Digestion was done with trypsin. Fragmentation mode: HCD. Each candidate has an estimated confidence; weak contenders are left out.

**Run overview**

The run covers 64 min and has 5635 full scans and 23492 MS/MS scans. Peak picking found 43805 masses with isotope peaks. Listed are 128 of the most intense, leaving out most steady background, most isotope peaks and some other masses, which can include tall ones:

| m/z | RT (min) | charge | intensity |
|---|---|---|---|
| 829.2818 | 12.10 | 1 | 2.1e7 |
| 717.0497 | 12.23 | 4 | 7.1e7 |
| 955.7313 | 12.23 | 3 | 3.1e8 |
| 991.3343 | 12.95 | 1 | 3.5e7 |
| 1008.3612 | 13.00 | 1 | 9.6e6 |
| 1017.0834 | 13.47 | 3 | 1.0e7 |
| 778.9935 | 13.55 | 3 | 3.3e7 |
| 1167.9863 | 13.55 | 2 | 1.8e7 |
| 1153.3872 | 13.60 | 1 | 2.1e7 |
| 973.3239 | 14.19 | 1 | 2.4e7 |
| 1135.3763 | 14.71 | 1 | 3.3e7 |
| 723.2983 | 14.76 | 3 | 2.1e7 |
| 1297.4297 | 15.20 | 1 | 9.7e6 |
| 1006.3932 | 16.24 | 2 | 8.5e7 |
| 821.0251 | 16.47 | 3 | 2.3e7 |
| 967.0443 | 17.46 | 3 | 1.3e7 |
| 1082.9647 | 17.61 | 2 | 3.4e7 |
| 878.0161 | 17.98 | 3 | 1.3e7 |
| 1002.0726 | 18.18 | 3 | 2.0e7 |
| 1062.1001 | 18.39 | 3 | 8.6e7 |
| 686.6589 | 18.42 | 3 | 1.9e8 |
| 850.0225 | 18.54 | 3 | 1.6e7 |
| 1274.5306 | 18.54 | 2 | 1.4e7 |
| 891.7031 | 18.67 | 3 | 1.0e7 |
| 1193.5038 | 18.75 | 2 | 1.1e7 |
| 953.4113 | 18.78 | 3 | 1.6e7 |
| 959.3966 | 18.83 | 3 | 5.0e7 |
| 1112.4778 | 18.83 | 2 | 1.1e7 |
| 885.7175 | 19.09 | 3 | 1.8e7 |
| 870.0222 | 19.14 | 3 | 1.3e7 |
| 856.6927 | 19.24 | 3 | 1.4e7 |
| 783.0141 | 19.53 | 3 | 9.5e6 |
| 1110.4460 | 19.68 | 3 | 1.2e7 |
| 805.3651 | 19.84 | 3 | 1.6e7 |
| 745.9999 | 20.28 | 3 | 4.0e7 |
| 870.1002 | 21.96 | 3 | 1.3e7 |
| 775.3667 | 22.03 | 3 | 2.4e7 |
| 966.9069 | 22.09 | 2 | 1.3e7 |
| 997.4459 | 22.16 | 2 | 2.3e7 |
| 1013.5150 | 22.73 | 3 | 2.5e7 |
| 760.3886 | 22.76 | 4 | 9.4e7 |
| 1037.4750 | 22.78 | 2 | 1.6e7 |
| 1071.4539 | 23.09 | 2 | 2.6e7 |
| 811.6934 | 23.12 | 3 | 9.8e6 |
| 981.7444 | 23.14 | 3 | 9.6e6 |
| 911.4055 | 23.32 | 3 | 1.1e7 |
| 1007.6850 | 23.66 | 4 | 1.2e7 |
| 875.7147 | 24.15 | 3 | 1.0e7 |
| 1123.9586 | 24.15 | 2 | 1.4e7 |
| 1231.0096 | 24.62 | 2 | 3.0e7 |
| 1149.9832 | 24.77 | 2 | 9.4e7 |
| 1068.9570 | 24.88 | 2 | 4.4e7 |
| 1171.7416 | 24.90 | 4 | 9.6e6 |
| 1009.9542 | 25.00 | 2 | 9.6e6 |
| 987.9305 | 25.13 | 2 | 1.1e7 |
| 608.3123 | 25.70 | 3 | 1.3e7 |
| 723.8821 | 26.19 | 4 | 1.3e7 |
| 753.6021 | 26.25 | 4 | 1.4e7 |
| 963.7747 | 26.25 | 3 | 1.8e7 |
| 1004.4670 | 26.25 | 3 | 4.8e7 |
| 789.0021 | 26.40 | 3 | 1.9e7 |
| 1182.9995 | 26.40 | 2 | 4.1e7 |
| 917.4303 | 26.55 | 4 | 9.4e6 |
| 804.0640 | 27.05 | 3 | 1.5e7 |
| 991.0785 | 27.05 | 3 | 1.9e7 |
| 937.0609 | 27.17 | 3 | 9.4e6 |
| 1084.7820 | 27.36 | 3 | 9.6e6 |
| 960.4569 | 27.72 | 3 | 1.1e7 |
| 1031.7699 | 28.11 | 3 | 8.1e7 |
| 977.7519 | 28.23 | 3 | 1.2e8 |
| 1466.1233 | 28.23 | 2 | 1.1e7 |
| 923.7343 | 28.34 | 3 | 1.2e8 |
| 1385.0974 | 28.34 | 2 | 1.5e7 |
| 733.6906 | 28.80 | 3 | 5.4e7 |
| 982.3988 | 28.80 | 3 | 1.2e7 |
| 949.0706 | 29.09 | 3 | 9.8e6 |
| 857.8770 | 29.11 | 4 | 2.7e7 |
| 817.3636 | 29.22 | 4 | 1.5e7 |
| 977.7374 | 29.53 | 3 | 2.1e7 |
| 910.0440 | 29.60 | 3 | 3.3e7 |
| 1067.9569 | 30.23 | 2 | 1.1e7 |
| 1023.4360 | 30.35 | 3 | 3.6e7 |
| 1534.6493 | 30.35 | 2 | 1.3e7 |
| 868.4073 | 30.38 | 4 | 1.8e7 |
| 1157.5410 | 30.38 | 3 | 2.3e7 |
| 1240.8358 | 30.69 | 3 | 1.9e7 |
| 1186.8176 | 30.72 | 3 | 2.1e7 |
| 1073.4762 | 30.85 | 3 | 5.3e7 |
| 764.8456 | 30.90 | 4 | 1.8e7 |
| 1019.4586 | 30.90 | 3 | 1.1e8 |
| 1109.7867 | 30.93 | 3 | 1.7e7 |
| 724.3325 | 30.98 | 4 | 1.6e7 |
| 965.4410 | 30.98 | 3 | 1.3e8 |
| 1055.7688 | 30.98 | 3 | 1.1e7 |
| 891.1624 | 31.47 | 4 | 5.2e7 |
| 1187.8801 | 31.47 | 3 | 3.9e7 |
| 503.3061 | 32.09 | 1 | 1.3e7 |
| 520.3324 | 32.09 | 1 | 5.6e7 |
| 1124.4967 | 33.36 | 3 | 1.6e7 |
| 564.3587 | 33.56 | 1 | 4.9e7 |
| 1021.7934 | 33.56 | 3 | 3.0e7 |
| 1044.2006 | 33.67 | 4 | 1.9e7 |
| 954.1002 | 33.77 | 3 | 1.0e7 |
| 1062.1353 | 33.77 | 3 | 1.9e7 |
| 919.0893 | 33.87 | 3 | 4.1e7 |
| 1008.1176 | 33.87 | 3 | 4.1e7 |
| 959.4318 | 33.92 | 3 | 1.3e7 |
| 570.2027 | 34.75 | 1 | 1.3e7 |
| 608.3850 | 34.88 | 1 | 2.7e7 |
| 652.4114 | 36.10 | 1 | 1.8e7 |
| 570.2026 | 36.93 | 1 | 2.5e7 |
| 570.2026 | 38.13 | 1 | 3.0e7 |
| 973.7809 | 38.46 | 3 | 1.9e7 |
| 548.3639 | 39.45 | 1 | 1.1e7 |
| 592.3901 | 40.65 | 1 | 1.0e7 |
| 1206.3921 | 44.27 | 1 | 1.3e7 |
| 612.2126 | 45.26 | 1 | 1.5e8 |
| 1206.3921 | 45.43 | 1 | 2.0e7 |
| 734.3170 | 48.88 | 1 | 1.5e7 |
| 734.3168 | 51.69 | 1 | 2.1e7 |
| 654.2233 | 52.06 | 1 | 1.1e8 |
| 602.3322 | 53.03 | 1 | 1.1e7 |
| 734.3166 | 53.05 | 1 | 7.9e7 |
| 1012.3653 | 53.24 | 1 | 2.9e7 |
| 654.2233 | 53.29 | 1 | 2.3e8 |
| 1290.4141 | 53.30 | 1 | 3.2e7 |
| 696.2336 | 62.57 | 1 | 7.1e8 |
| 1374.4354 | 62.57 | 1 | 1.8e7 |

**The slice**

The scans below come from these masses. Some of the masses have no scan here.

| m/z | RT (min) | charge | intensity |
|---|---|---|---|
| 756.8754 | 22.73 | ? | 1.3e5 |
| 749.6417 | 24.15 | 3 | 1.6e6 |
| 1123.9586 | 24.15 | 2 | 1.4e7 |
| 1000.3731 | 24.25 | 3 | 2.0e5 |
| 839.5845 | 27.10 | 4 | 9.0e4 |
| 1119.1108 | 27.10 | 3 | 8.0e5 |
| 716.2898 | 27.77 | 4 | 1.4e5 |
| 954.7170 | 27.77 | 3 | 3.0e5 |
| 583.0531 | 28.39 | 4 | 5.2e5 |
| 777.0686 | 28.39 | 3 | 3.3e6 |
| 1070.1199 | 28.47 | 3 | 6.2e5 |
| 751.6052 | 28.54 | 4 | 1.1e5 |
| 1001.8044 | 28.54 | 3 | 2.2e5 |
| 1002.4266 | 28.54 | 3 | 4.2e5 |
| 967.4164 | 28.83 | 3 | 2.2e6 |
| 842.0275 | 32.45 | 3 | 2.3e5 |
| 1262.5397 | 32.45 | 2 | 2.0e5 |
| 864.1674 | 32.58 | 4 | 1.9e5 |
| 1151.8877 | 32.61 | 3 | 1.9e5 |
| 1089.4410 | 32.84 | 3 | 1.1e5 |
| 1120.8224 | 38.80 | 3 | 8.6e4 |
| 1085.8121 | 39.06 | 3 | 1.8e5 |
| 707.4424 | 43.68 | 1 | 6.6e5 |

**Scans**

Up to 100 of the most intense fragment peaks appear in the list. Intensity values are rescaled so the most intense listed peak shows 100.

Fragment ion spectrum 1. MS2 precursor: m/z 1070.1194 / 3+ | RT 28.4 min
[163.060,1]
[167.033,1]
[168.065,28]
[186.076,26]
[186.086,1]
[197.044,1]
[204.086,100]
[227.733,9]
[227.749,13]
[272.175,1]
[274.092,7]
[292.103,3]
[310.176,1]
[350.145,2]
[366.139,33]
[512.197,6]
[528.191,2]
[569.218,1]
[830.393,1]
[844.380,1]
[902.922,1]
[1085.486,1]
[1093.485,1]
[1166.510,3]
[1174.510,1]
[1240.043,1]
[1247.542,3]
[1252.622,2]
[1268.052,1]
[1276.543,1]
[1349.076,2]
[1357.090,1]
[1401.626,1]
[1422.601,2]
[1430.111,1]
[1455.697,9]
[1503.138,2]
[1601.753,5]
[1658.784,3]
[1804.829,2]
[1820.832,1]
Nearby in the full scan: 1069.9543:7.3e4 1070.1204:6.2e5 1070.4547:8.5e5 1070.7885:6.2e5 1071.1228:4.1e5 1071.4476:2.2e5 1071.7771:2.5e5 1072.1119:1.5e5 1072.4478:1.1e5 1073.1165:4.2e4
Fragment annotation: y2 at 310.176 | b7 at 844.380 | a2 at 272.175 | oxonium HexNAc-2H2O at 168.065 | oxonium HexNAc-H2O at 186.076 | oxonium HexNAc at 204.086 | oxonium HexHexNAc at 366.139 | oxonium HexHexNAcFuc at 512.197 | oxonium Hex2HexNAc at 528.191 | Y2+Fuc 2+ at 902.922 | Y0 at 1252.622 | Y1 at 1455.697 | Y1+Fuc at 1601.753 | Y2 at 1658.784 | Y2+Fuc at 1804.829 | Y3 at 1820.832
Possible peptides:
- WINDTDVVYK carrying about 1956 Da of N-glycan of unsettled composition	90%

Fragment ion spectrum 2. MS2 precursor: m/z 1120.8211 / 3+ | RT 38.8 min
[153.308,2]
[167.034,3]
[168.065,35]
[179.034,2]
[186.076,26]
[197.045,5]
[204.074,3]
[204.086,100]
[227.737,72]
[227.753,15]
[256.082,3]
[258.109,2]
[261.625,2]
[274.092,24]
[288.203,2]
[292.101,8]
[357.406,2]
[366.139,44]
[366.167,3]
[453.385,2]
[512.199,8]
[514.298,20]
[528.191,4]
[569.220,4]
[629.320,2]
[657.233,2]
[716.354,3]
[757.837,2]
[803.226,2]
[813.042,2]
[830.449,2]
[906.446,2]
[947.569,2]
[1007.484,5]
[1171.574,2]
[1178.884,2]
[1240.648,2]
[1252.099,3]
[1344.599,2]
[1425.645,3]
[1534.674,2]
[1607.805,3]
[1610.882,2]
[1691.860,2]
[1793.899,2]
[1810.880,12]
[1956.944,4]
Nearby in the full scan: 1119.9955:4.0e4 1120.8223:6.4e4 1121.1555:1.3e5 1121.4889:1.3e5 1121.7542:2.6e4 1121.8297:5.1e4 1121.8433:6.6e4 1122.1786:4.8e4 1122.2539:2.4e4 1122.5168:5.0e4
Fragment annotation: y2 at 288.203 | y4 at 514.298 | y5 at 629.320 | y6 at 716.354 | b2 at 258.109 | oxonium HexNAc-2H2O at 168.065 | oxonium HexNAc-H2O at 186.076 | oxonium HexNAc at 204.086 | oxonium HexHexNAc at 366.139 | oxonium HexHexNAcFuc at 512.199 | oxonium Hex2HexNAc at 528.191 | Y2 2+ at 1007.484 | Y0 at 1607.805 | Y1 at 1810.880 | Y1+Fuc at 1956.944
Possible peptides:
- EQLFFNLSDPELR with an N-glycan of about 1753 Da, composition not settled	90%

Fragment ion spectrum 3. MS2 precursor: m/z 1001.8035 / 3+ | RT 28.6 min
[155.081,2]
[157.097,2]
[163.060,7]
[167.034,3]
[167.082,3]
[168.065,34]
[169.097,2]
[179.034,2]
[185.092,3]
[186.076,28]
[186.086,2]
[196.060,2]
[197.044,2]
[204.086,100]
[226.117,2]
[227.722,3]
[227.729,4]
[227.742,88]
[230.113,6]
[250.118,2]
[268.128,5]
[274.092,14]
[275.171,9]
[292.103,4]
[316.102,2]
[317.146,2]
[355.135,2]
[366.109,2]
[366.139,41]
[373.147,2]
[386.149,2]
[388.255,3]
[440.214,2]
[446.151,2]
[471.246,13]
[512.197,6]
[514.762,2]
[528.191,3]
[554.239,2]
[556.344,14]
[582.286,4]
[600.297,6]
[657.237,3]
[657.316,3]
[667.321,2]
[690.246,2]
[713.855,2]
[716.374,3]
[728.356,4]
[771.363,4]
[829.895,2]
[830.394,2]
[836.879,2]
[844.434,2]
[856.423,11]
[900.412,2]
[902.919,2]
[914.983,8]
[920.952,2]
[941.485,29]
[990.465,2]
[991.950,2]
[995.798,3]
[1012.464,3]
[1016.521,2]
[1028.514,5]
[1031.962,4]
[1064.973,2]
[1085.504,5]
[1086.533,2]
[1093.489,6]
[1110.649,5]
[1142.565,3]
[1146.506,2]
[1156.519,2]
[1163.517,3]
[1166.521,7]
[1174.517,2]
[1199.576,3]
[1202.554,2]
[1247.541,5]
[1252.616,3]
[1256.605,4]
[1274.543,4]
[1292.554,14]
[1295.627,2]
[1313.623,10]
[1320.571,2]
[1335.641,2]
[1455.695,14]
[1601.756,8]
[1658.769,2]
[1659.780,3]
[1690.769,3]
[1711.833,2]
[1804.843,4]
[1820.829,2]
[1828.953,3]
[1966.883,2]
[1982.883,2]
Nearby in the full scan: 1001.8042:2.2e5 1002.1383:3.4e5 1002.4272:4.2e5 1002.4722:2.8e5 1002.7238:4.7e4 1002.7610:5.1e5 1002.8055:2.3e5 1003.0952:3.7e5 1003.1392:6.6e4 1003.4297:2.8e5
Fragment annotation: y3 at 275.171 | y4 at 388.255 | y6 at 556.344 | y7 at 716.374 | y9 at 844.434 | y10 at 941.485 | y10 2+ at 471.246 | y11 at 1028.514 | y11 2+ at 514.762 | y13 at 1142.565 | y14 at 1199.576 | y15 at 1256.605 | y16 at 1313.623 | y16 2+ at 657.316 | y17 2+ at 713.855 | y20 at 1711.833 | y20 2+ at 856.423 | y21 2+ at 920.952 | y28 2+ at 1202.554 | b2 at 230.113 | b3 at 317.146 | b6 at 600.297 | b13 at 1163.517 | b14 at 1292.554 | b18 at 1690.769 | b6-H2O at 582.286 | b14-H2O at 1274.543 | precursor-H2O 3+ at 995.798 | internal PGA at 226.117 | internal PGAC[Carbamidomethyl] at 386.149 | internal PGAC[Carbamidomethyl]PA at 554.239
Possible peptides:
- TQSPSVSSSSSGAEPSTLGGGGGSPGAC[Carbamidomethyl]PALGAK	99%

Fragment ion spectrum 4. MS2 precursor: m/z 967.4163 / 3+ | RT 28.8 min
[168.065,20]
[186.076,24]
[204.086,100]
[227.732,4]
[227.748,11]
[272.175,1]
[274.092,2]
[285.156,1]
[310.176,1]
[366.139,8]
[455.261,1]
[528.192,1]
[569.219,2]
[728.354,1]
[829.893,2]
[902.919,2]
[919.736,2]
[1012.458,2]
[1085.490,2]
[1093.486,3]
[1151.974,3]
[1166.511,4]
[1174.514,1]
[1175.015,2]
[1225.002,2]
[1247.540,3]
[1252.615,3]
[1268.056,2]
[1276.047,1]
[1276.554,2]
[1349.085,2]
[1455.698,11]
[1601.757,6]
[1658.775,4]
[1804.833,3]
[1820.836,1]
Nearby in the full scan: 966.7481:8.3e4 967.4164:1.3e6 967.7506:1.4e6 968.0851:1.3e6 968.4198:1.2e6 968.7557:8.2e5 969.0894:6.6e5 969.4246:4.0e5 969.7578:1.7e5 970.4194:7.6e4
Fragment annotation: nothing assigned
Possible peptides: unknown

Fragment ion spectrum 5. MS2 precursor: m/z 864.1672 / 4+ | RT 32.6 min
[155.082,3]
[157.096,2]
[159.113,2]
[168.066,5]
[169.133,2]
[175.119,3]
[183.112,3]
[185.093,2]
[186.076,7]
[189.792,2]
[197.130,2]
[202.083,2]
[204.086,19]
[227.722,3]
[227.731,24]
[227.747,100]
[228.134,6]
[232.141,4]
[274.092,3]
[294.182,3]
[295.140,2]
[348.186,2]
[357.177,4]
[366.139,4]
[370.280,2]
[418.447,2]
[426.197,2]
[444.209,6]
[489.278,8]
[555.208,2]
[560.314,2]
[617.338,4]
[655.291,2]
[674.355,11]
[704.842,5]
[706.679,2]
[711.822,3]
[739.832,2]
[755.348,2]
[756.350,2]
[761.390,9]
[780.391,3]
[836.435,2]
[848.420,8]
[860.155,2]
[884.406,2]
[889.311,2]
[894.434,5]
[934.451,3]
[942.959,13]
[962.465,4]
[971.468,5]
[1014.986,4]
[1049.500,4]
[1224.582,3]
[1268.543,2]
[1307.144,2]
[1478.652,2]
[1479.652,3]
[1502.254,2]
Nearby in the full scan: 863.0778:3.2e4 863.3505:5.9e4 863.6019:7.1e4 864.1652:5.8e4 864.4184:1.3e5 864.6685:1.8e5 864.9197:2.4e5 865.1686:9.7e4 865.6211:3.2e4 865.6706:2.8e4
Fragment annotation: y1 at 175.119 | y2 at 232.141 | y5 at 489.278 | y6 at 560.314 | y7 at 617.338 | y8 at 674.355 | y9 at 761.390 | y10 at 848.420 | y11 at 962.465 | y12 at 1049.500 | y17 at 1478.652 | y17 2+ at 739.832 | y20 2+ at 894.434 | y21 2+ at 942.959 | y22 2+ at 971.468 | y23 2+ at 1014.986 | b3 at 228.134 | b4 at 357.177 | b5 at 444.209 | b8 at 756.350 | b10 at 884.406 | y21-NH3 2+ at 934.451 | b5-H2O at 426.197 | internal SGG at 202.083 | internal PPV at 294.182 | y17 13C at 1479.652
Possible peptides:
- GAVESPSQAGPLETTSGPPVLGGNSNSNSSGGAGTVGR	99%

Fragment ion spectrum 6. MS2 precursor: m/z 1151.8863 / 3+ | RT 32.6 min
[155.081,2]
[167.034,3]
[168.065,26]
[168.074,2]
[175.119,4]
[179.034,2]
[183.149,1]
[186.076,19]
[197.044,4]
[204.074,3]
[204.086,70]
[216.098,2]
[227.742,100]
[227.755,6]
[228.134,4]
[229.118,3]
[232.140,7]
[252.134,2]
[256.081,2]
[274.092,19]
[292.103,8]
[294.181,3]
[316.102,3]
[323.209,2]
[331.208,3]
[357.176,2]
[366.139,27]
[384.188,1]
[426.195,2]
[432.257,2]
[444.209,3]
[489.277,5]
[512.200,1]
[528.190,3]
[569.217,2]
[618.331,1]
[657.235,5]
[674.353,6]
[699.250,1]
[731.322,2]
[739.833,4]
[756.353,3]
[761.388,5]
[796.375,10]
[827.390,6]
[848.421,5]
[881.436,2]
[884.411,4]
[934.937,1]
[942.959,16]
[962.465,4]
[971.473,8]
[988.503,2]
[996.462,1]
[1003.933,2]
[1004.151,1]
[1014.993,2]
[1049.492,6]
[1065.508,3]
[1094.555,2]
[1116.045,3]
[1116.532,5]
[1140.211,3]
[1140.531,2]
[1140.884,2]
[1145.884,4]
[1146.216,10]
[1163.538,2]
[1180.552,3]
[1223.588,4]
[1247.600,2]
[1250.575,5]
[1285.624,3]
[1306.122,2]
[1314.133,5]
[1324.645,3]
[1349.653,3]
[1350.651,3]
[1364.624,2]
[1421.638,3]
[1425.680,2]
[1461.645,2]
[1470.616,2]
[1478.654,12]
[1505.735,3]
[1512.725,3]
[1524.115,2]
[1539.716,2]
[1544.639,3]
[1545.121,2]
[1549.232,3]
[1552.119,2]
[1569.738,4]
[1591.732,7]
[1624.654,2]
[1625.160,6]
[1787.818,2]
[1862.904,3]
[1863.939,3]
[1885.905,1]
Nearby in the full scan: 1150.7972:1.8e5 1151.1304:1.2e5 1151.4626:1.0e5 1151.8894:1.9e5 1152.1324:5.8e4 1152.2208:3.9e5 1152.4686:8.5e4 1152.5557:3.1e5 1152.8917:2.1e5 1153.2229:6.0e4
The same neutral mass as scan 5, at another charge and at about the same time. Recurring here: scan 5's y10, y11, y12, y17, y17 2+, y21 2+, y22 2+ and y23 2+.
Fragment annotation: y1 at 175.119 | y2 at 232.140 | y3 at 331.208 | y4 at 432.257 | y5 at 489.277 | y8 at 674.353 | y9 at 761.388 | y10 at 848.421 | y11 at 962.465 | y12 at 1049.492 | y13 at 1163.538 | y14 at 1250.575 | y15 at 1364.624 | y16 at 1421.638 | y17 at 1478.654 | y17 2+ at 739.833 | y18 at 1591.732 | y18 2+ at 796.375 | y21 2+ at 942.959 | y22 2+ at 971.473 | y23 2+ at 1014.993 | y24 2+ at 1065.508 | y25 2+ at 1116.045 | y26 2+ at 1180.552 | y28 2+ at 1285.624 | y29 2+ at 1314.133 | y30 2+ at 1349.653 | y33 2+ at 1505.735 | y34 2+ at 1549.232 | b3 at 228.134 | b4 at 357.176 | b5 at 444.209 | b8 at 756.353 | b9 at 827.390 | b10 at 884.411 | b12 at 1094.555 | b13 at 1223.588 | b14 at 1324.645 | b15 at 1425.680 | b16 at 1512.725 | b17 at 1569.738 | b20 at 1862.904 | y17-NH3 at 1461.645 | y17-NH3 2+ at 731.322 | b5-H2O at 426.195 | precursor-H2O 3+ at 1145.884 | precursor-NH3 3+ at 1146.216 | internal GPP at 252.134 | internal PPV at 294.181 | internal PSQA at 384.188
Possible peptides:
- GAVESPSQAGPLETTSGPPVLGGNSNSNSSGGAGTVGR	99%

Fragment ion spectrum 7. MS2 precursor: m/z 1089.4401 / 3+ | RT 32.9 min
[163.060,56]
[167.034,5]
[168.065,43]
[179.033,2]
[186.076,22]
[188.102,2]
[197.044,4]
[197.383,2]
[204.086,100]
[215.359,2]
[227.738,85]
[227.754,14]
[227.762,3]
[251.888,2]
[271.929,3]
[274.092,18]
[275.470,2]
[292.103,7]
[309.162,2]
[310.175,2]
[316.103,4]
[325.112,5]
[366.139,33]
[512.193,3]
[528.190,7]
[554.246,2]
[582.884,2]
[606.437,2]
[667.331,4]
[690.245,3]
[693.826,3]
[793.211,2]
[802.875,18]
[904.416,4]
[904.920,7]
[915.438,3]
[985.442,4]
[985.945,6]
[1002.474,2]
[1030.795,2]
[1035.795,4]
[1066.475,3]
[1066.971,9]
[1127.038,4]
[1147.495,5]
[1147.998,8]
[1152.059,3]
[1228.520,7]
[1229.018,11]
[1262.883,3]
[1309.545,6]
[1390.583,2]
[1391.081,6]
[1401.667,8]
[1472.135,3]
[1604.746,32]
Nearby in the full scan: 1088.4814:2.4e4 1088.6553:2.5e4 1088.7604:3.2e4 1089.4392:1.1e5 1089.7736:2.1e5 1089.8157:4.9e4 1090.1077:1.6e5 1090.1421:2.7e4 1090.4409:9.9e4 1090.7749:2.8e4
Fragment annotation: y2 at 310.175 | y4 at 554.246 | y5 at 667.331 | y7 at 915.438 | y8 at 1002.474 | y8-NH3 at 985.442 | oxonium HexNAc-2H2O at 168.065 | oxonium HexNAc-H2O at 186.076 | oxonium HexNAc at 204.086 | oxonium HexHexNAc at 366.139 | oxonium Hex2HexNAc at 528.190 | Y1 2+ at 802.875 | Y2 2+ at 904.416 | Y4 2+ at 1066.475 | Y5 2+ at 1147.495 | Y0 at 1401.667 | Y1 at 1604.746 | Y2 2+ 13C at 904.920 | Y5 2+ 13C at 1147.998
Possible peptides:
- VWNSTFIEDYK, glycosylated (about 1865 Da of glycan, composition uncertain)	90%

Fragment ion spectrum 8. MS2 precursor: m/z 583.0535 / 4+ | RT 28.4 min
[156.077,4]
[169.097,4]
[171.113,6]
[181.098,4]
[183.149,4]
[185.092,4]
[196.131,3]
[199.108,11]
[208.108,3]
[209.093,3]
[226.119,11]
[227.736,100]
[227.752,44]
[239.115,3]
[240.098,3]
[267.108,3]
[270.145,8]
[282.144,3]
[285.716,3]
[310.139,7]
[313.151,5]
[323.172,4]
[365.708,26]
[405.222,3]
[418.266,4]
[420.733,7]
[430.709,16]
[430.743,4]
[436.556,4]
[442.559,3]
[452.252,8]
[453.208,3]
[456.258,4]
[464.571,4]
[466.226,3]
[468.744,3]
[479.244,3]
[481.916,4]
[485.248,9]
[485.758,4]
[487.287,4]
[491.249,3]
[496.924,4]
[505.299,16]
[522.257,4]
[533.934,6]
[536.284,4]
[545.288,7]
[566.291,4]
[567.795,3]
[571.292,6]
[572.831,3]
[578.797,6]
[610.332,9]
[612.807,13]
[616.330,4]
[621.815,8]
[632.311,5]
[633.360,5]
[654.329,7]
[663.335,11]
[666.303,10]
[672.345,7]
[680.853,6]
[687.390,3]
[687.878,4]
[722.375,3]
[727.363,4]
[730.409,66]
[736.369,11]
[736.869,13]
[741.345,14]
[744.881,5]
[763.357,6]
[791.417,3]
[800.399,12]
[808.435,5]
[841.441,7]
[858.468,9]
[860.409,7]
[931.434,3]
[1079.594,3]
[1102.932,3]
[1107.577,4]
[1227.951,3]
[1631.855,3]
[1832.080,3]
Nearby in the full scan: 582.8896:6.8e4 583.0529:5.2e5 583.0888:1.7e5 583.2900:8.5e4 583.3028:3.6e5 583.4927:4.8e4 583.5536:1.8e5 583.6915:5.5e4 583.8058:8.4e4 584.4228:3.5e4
Fragment annotation: y4 at 418.266 | y5 at 505.299 | y6 at 633.360 | y7 at 730.409 | y7 2+ at 365.708 | y8 at 858.468 | b2 at 199.108 | b3 at 270.145 | b8 at 931.434 | b8 2+ at 466.226 | b10 2+ at 571.292 | b11 2+ at 621.815 | b12 2+ at 672.345 | b13 2+ at 736.369 | b14 2+ at 800.399 | y5-H2O at 487.287 | y6-NH3 at 616.330 | y8-NH3 at 841.441 | y8-H2O 2+ at 420.733 | b2-H2O at 181.098 | b5-H3PO4 at 452.252 | b11-H3PO4 2+ at 572.831 | b11-H2O 2+ at 612.807 | b12-H2O 2+ at 663.335 | b13-H2O 2+ at 727.363 | a2 at 171.113 | precursor-NH3 4+ at 578.797 | internal PA at 169.097 | internal PQ at 226.119 | internal PQS at 313.151 | b13 2+ 13C at 736.869
Possible peptides:
- TPALS[Phospho]PQRPLTTQQPQSGTLK	95%

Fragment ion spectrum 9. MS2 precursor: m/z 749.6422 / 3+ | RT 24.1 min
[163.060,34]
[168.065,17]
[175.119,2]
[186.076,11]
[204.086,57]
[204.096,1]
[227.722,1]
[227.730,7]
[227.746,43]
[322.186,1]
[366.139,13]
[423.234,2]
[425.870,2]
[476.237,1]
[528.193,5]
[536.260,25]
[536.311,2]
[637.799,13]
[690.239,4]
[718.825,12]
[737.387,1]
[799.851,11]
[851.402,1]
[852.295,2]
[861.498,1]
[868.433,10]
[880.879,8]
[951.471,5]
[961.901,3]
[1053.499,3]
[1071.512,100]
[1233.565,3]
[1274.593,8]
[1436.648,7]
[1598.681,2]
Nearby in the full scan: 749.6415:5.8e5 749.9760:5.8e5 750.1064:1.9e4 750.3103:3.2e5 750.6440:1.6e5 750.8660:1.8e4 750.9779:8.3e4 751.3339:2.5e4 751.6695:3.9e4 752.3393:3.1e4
Fragment annotation: y1 at 175.119 | y2 at 322.186 | y3 at 423.234 | y4 at 536.311 | y6 at 737.387 | oxonium HexNAc-2H2O at 168.065 | oxonium HexNAc-H2O at 186.076 | oxonium HexNAc at 204.086 | oxonium HexHexNAc at 366.139 | oxonium Hex2HexNAc at 528.193 | Y2+Fuc 2+ at 718.825 | Y1+Fuc at 1233.565 | Y2+Fuc at 1436.648
Possible peptides:
- M[Oxidation]SN[Glycan:HexNAc2Hex5Fuc1]ITFR	90%

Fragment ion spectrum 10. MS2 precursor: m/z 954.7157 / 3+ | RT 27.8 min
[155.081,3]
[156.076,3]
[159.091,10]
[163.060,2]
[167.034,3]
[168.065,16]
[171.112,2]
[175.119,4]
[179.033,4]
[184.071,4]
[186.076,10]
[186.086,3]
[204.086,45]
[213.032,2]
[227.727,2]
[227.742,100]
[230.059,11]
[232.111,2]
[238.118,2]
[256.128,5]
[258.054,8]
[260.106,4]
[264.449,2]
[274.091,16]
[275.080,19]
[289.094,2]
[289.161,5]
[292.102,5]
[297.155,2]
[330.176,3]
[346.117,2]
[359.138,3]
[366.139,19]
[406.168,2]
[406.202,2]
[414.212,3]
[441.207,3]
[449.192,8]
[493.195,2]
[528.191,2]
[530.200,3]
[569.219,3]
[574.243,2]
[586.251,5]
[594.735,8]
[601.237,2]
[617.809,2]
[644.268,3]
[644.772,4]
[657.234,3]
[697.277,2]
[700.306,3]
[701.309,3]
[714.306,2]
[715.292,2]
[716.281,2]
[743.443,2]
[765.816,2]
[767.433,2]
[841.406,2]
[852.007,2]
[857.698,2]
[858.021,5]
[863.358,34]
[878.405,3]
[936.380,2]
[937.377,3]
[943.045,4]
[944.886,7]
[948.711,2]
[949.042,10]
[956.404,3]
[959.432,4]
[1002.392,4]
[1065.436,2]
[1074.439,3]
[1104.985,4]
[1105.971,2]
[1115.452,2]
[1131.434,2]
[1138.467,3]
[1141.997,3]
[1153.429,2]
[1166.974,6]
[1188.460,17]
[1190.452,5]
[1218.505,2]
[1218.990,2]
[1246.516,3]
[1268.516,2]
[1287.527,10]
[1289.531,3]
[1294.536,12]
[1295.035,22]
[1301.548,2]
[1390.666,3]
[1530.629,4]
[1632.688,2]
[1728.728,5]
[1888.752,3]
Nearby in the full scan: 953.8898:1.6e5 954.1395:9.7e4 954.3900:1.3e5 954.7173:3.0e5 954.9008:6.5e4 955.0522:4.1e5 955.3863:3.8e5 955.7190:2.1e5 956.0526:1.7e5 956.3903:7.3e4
Fragment annotation: y1 at 175.119 | y3 at 289.161 | y4 at 449.192 | y5 at 586.251 | y6 at 714.306 | y8 at 1002.392 | y9 at 1131.434 | y10 at 1188.460 | y10 2+ at 594.735 | y11 at 1287.527 | y11 2+ at 644.268 | y13 at 1530.629 | y13 2+ at 765.816 | y15 at 1728.728 | y16 at 1888.752 | y16 2+ at 944.886 | y18 2+ at 1074.439 | y19 2+ at 1138.467 | y20 2+ at 1166.974 | y23 2+ at 1294.536 | y23 3+ at 863.358 | b2 at 275.080 | b5 at 530.200 | b7 at 715.292 | y8-NH3 2+ at 493.195 | y16-NH3 2+ at 936.380 | y18-H2O 2+ at 1065.436 | b2-NH3 at 258.054 | b6-H2O at 569.219 | b7-H2O at 697.277 | precursor-H2O 3+ at 948.711 | precursor-NH3 3+ at 949.042 | internal PGT-H2O at 238.118 | internal PGT at 256.128 | internal GQC[Carbamidomethyl] at 346.117 | internal C[Carbamidomethyl]PT at 359.138 | internal PGTGQ at 441.207 | internal PGTGQC[Carbamidomethyl] at 601.237 | imm(W) at 159.091 | y11 2+ 13C at 644.772 | y23 2+ 13C at 1295.035
Possible peptides:
- C[Carbamidomethyl]NPGTGQC[Carbamidomethyl]VC[Carbamidomethyl]PTGWVGEQC[Carbamidomethyl]QHC[Carbamidomethyl]GGR	99%

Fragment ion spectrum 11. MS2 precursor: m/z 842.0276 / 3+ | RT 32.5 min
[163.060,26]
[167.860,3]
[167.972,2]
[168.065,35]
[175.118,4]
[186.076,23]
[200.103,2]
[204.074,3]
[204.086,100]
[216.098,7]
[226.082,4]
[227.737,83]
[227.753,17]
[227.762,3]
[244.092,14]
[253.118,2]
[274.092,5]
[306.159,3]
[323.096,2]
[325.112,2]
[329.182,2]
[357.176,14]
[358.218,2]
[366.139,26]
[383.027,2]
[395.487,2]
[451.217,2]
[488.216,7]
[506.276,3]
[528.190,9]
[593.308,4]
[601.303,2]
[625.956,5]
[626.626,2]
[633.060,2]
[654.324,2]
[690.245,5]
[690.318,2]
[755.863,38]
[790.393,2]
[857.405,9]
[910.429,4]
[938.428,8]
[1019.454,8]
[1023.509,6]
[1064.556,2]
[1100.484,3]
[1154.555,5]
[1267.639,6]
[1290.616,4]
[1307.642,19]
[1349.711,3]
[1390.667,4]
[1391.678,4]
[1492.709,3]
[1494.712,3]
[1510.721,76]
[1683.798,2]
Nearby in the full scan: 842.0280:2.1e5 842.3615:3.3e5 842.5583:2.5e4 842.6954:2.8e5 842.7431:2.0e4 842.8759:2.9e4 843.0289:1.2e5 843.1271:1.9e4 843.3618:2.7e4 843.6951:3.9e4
Fragment annotation: y1 at 175.118 | y2 at 306.159 | y4 at 506.276 | y5 at 593.308 | y9 at 1064.556 | b2 at 244.092 | b3 at 357.176 | b4 at 488.216 | b5 at 601.303 | y6-NH3 at 690.318 | b2-H2O at 226.082 | a2 at 216.098 | a3 at 329.182 | oxonium HexNAc-2H2O at 168.065 | oxonium HexNAc-H2O at 186.076 | oxonium HexNAc at 204.086 | oxonium HexHexNAc at 366.139 | oxonium Hex2HexNAc at 528.190 | Y3 3+ at 625.956 | Y0 2+ at 654.324 | Y1 2+ at 755.863 | Y2 2+ at 857.405 | Y3 2+ at 938.428 | Y4 2+ at 1019.454 | Y5 2+ at 1100.484 | Y0 at 1307.642 | Y1 at 1510.721 | internal LML at 358.218
Possible peptides:
- NELMLN[Glycan:HexNAc2Hex5]SSLMR	90%

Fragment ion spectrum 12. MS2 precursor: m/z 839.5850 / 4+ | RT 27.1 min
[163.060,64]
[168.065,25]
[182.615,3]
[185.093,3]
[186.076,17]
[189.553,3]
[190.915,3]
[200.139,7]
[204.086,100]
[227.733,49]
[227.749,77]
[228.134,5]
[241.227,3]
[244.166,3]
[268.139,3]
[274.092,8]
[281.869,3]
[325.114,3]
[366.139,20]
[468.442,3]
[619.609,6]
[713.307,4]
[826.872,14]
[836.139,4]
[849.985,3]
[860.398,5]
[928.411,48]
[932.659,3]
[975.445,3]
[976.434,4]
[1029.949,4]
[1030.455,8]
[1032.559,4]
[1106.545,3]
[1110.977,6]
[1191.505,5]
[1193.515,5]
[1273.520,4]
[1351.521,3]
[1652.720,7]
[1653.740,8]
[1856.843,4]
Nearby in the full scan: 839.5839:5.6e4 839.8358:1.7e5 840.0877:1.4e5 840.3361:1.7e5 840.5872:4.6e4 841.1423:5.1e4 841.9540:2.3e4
Fragment annotation: y2 at 244.166 | y7 at 860.398 | y8 at 975.445 | y10 at 1191.505 | y12 2+ at 713.307 | b2 at 228.134 | a2 at 200.139 | oxonium HexNAc-2H2O at 168.065 | oxonium HexNAc-H2O at 186.076 | oxonium HexNAc at 204.086 | oxonium HexHexNAc at 366.139 | Y0 2+ at 826.872 | Y1 2+ at 928.411 | Y2 2+ at 1029.949 | Y3 2+ at 1110.977 | Y0 at 1652.720 | Y2 2+ 13C at 1030.455
Possible peptides:
- N[Glycan:HexNAc2Hex8]LSFSEDGYQMHPK	90%

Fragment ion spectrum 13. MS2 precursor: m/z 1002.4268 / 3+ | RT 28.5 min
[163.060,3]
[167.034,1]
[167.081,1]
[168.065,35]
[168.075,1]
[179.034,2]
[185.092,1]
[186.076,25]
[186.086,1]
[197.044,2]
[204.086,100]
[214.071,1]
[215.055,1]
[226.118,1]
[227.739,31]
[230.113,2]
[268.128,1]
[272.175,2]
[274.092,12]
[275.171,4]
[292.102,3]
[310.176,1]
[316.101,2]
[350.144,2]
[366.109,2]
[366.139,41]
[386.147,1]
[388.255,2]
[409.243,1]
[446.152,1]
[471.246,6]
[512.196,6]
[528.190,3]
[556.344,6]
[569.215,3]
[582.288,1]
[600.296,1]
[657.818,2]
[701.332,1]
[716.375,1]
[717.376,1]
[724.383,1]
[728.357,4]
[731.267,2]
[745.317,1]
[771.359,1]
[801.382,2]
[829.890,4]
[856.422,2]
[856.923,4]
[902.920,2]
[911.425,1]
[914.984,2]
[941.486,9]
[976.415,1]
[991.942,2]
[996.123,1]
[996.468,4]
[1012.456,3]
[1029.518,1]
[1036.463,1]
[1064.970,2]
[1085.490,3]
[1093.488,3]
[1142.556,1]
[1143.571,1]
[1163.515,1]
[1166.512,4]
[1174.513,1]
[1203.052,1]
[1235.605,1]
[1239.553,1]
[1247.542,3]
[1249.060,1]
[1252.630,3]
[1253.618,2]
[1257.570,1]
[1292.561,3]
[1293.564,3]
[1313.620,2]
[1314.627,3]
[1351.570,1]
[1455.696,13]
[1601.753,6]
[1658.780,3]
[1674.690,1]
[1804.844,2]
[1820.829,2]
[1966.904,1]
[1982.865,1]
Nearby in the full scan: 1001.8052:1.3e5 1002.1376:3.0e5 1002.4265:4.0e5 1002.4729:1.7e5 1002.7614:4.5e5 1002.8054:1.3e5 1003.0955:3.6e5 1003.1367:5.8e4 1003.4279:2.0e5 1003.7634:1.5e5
Fragment annotation: y2 at 310.176 | y3 at 409.243 | y6 at 724.383 | b6 at 745.317 | a2 at 272.175 | oxonium HexNAc-2H2O at 168.065 | oxonium HexNAc-H2O at 186.076 | oxonium HexNAc at 204.086 | oxonium HexHexNAc at 366.139 | oxonium HexHexNAcFuc at 512.196 | oxonium Hex2HexNAc at 528.190 | Y1 2+ at 728.357 | Y1+Fuc 2+ at 801.382 | Y2 2+ at 829.890 | Y2+Fuc 2+ at 902.920 | Y4 2+ at 991.942 | Y0 at 1252.630 | Y1 at 1455.696 | Y1+Fuc at 1601.753 | Y2 at 1658.780 | Y2+Fuc at 1804.844 | Y3 at 1820.829 | Y4 at 1982.865 | internal NDTD at 446.152
Possible peptides:
- WINDTDVVYK with an N-glycan of about 1753 Da, composition not settled	90%

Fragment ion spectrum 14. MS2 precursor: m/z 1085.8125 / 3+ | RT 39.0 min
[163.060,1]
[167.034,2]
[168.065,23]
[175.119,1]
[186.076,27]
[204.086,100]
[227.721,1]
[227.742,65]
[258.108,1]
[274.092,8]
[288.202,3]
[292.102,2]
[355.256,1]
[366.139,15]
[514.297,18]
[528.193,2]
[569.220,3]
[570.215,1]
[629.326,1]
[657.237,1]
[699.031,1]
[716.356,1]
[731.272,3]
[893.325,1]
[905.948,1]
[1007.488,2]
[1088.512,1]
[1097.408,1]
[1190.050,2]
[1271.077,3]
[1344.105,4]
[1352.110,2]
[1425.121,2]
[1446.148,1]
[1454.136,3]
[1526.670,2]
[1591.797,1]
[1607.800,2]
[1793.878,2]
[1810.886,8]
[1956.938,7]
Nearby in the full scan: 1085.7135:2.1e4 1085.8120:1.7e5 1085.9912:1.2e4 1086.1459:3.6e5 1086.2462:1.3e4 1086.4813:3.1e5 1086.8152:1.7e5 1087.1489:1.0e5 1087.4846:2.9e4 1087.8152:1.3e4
Fragment annotation: y1 at 175.119 | y2 at 288.202 | y4 at 514.297 | y5 at 629.326 | y6 at 716.356 | b2 at 258.108 | oxonium HexNAc-2H2O at 168.065 | oxonium HexNAc-H2O at 186.076 | oxonium HexNAc at 204.086 | oxonium HexHexNAc at 366.139 | oxonium Hex2HexNAc at 528.193 | Y1 2+ at 905.948 | Y2 2+ at 1007.488 | Y3 2+ at 1088.512 | Y0 at 1607.800 | Y1 at 1810.886 | Y1+Fuc at 1956.938
Possible peptides:
- EQLFFNLSDPELR with an N-glycan of about 1648 Da, composition not settled	90%

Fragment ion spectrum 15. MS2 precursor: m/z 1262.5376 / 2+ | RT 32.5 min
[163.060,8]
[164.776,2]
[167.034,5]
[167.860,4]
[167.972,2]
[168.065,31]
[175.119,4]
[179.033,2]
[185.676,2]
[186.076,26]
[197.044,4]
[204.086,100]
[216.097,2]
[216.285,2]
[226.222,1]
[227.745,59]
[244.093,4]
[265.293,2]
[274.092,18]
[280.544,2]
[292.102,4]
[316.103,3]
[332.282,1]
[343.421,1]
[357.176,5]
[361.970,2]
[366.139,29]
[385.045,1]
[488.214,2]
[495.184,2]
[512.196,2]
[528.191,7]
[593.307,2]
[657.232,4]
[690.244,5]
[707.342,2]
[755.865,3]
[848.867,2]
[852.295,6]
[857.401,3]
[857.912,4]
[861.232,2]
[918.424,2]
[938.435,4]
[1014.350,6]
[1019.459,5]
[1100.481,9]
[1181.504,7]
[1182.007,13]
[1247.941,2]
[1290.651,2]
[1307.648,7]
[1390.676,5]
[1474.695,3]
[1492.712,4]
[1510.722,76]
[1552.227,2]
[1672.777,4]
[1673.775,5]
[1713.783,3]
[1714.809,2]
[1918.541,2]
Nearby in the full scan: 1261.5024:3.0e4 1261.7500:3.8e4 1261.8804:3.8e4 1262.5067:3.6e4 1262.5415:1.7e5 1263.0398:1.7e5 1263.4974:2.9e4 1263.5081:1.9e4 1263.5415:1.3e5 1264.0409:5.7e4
Fragment annotation: y1 at 175.119 | y5 at 593.307 | y6 at 707.342 | b2 at 244.093 | b3 at 357.176 | b4 at 488.214 | a2 at 216.097 | oxonium HexNAc-2H2O at 168.065 | oxonium HexNAc-H2O at 186.076 | oxonium HexNAc at 204.086 | oxonium HexHexNAc at 366.139 | oxonium Hex2HexNAc at 528.191 | Y1 2+ at 755.865 | Y2 2+ at 857.401 | Y3 2+ at 938.435 | Y4 2+ at 1019.459 | Y5 2+ at 1100.481 | Y0 at 1307.648 | Y1 at 1510.722
Possible peptides:
- NELMLNSSLMR, glycosylated (about 1216 Da of glycan, composition uncertain)	90%

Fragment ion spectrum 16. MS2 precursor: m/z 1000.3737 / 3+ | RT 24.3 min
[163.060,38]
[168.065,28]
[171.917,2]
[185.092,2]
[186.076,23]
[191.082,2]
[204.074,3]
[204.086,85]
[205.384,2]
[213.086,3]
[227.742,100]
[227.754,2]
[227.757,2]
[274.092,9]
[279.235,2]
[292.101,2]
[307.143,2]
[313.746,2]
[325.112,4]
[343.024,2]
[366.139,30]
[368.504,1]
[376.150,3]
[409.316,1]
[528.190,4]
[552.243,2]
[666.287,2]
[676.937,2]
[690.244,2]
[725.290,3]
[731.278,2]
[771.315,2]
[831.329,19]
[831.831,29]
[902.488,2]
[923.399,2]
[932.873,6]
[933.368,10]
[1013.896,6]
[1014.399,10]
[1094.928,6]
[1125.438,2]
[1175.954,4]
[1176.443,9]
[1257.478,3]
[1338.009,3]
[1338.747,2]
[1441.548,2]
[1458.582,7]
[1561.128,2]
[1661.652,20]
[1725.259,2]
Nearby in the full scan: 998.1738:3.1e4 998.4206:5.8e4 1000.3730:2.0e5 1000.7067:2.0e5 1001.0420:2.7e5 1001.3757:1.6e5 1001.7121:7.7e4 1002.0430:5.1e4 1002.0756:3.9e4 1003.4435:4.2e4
Fragment annotation: y2 at 307.143 | y5 at 552.243 | y6 at 666.287 | y8 at 923.399 | b2 at 213.086 | b3 at 376.150 | a2 at 185.092 | oxonium HexNAc-2H2O at 168.065 | oxonium HexNAc-H2O at 186.076 | oxonium HexNAc at 204.086 | oxonium HexHexNAc at 366.139 | oxonium Hex2HexNAc at 528.190 | Y1 2+ at 831.329 | Y2 2+ at 932.873 | Y3 2+ at 1013.896 | Y4 2+ at 1094.928 | Y5 2+ at 1175.954 | Y0 at 1458.582 | Y1 at 1661.652 | Y1 2+ 13C at 831.831 | Y2 2+ 13C at 933.368 | Y3 2+ 13C at 1014.399
Possible peptides:
- DPYC[Carbamidomethyl]AWNGSTC[Carbamidomethyl]K carrying about 1541 Da of N-glycan of unsettled composition	90%

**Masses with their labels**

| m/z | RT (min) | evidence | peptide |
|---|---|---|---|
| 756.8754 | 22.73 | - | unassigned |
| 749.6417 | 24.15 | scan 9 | M[Oxidation]SN[Glycan:HexNAc2Hex5Fuc1]ITFR |
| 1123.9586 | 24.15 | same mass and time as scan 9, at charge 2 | M[Oxidation]SN[Glycan:HexNAc2Hex5Fuc1]ITFR |
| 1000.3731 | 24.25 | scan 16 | DPYC[Carbamidomethyl]AWNGSTC[Carbamidomethyl]K carrying about 1541 Da of N-glycan of unsettled composition |
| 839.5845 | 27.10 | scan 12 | N[Glycan:HexNAc2Hex8]LSFSEDGYQMHPK |
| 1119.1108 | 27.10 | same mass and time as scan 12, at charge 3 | N[Glycan:HexNAc2Hex8]LSFSEDGYQMHPK |
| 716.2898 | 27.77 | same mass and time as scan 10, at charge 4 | C[Carbamidomethyl]NPGTGQC[Carbamidomethyl]VC[Carbamidomethyl]PTGWVGEQC[Carbamidomethyl]QHC[Carbamidomethyl]GGR |
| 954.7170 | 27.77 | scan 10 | C[Carbamidomethyl]NPGTGQC[Carbamidomethyl]VC[Carbamidomethyl]PTGWVGEQC[Carbamidomethyl]QHC[Carbamidomethyl]GGR |
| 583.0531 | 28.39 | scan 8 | TPALS[Phospho]PQRPLTTQQPQSGTLK |
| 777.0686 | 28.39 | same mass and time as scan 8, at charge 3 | TPALS[Phospho]PQRPLTTQQPQSGTLK |
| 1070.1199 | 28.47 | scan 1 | WINDTDVVYK carrying about 1956 Da of N-glycan of unsettled composition |
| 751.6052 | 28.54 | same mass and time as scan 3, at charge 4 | TQSPSVSSSSSGAEPSTLGGGGGSPGAC[Carbamidomethyl]PALGAK |
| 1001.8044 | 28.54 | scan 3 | TQSPSVSSSSSGAEPSTLGGGGGSPGAC[Carbamidomethyl]PALGAK |
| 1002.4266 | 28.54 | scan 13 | WINDTDVVYK with an N-glycan of about 1753 Da, composition not settled |
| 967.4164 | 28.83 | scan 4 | unassigned |
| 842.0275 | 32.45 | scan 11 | NELMLN[Glycan:HexNAc2Hex5]SSLMR |
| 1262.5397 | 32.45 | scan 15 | NELMLNSSLMR carrying about 1216 Da of N-glycan of unsettled composition |
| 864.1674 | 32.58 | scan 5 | GAVESPSQAGPLETTSGPPVLGGNSNSNSSGGAGTVGR |
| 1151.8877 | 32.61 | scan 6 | GAVESPSQAGPLETTSGPPVLGGNSNSNSSGGAGTVGR |
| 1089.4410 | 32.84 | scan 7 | VWNSTFIEDYK, glycosylated (about 1865 Da of glycan, composition uncertain) |
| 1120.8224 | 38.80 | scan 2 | EQLFFNLSDPELR, glycosylated (about 1753 Da of glycan, composition uncertain) |
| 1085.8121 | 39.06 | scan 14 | EQLFFNLSDPELR with an N-glycan of about 1648 Da, composition not settled |
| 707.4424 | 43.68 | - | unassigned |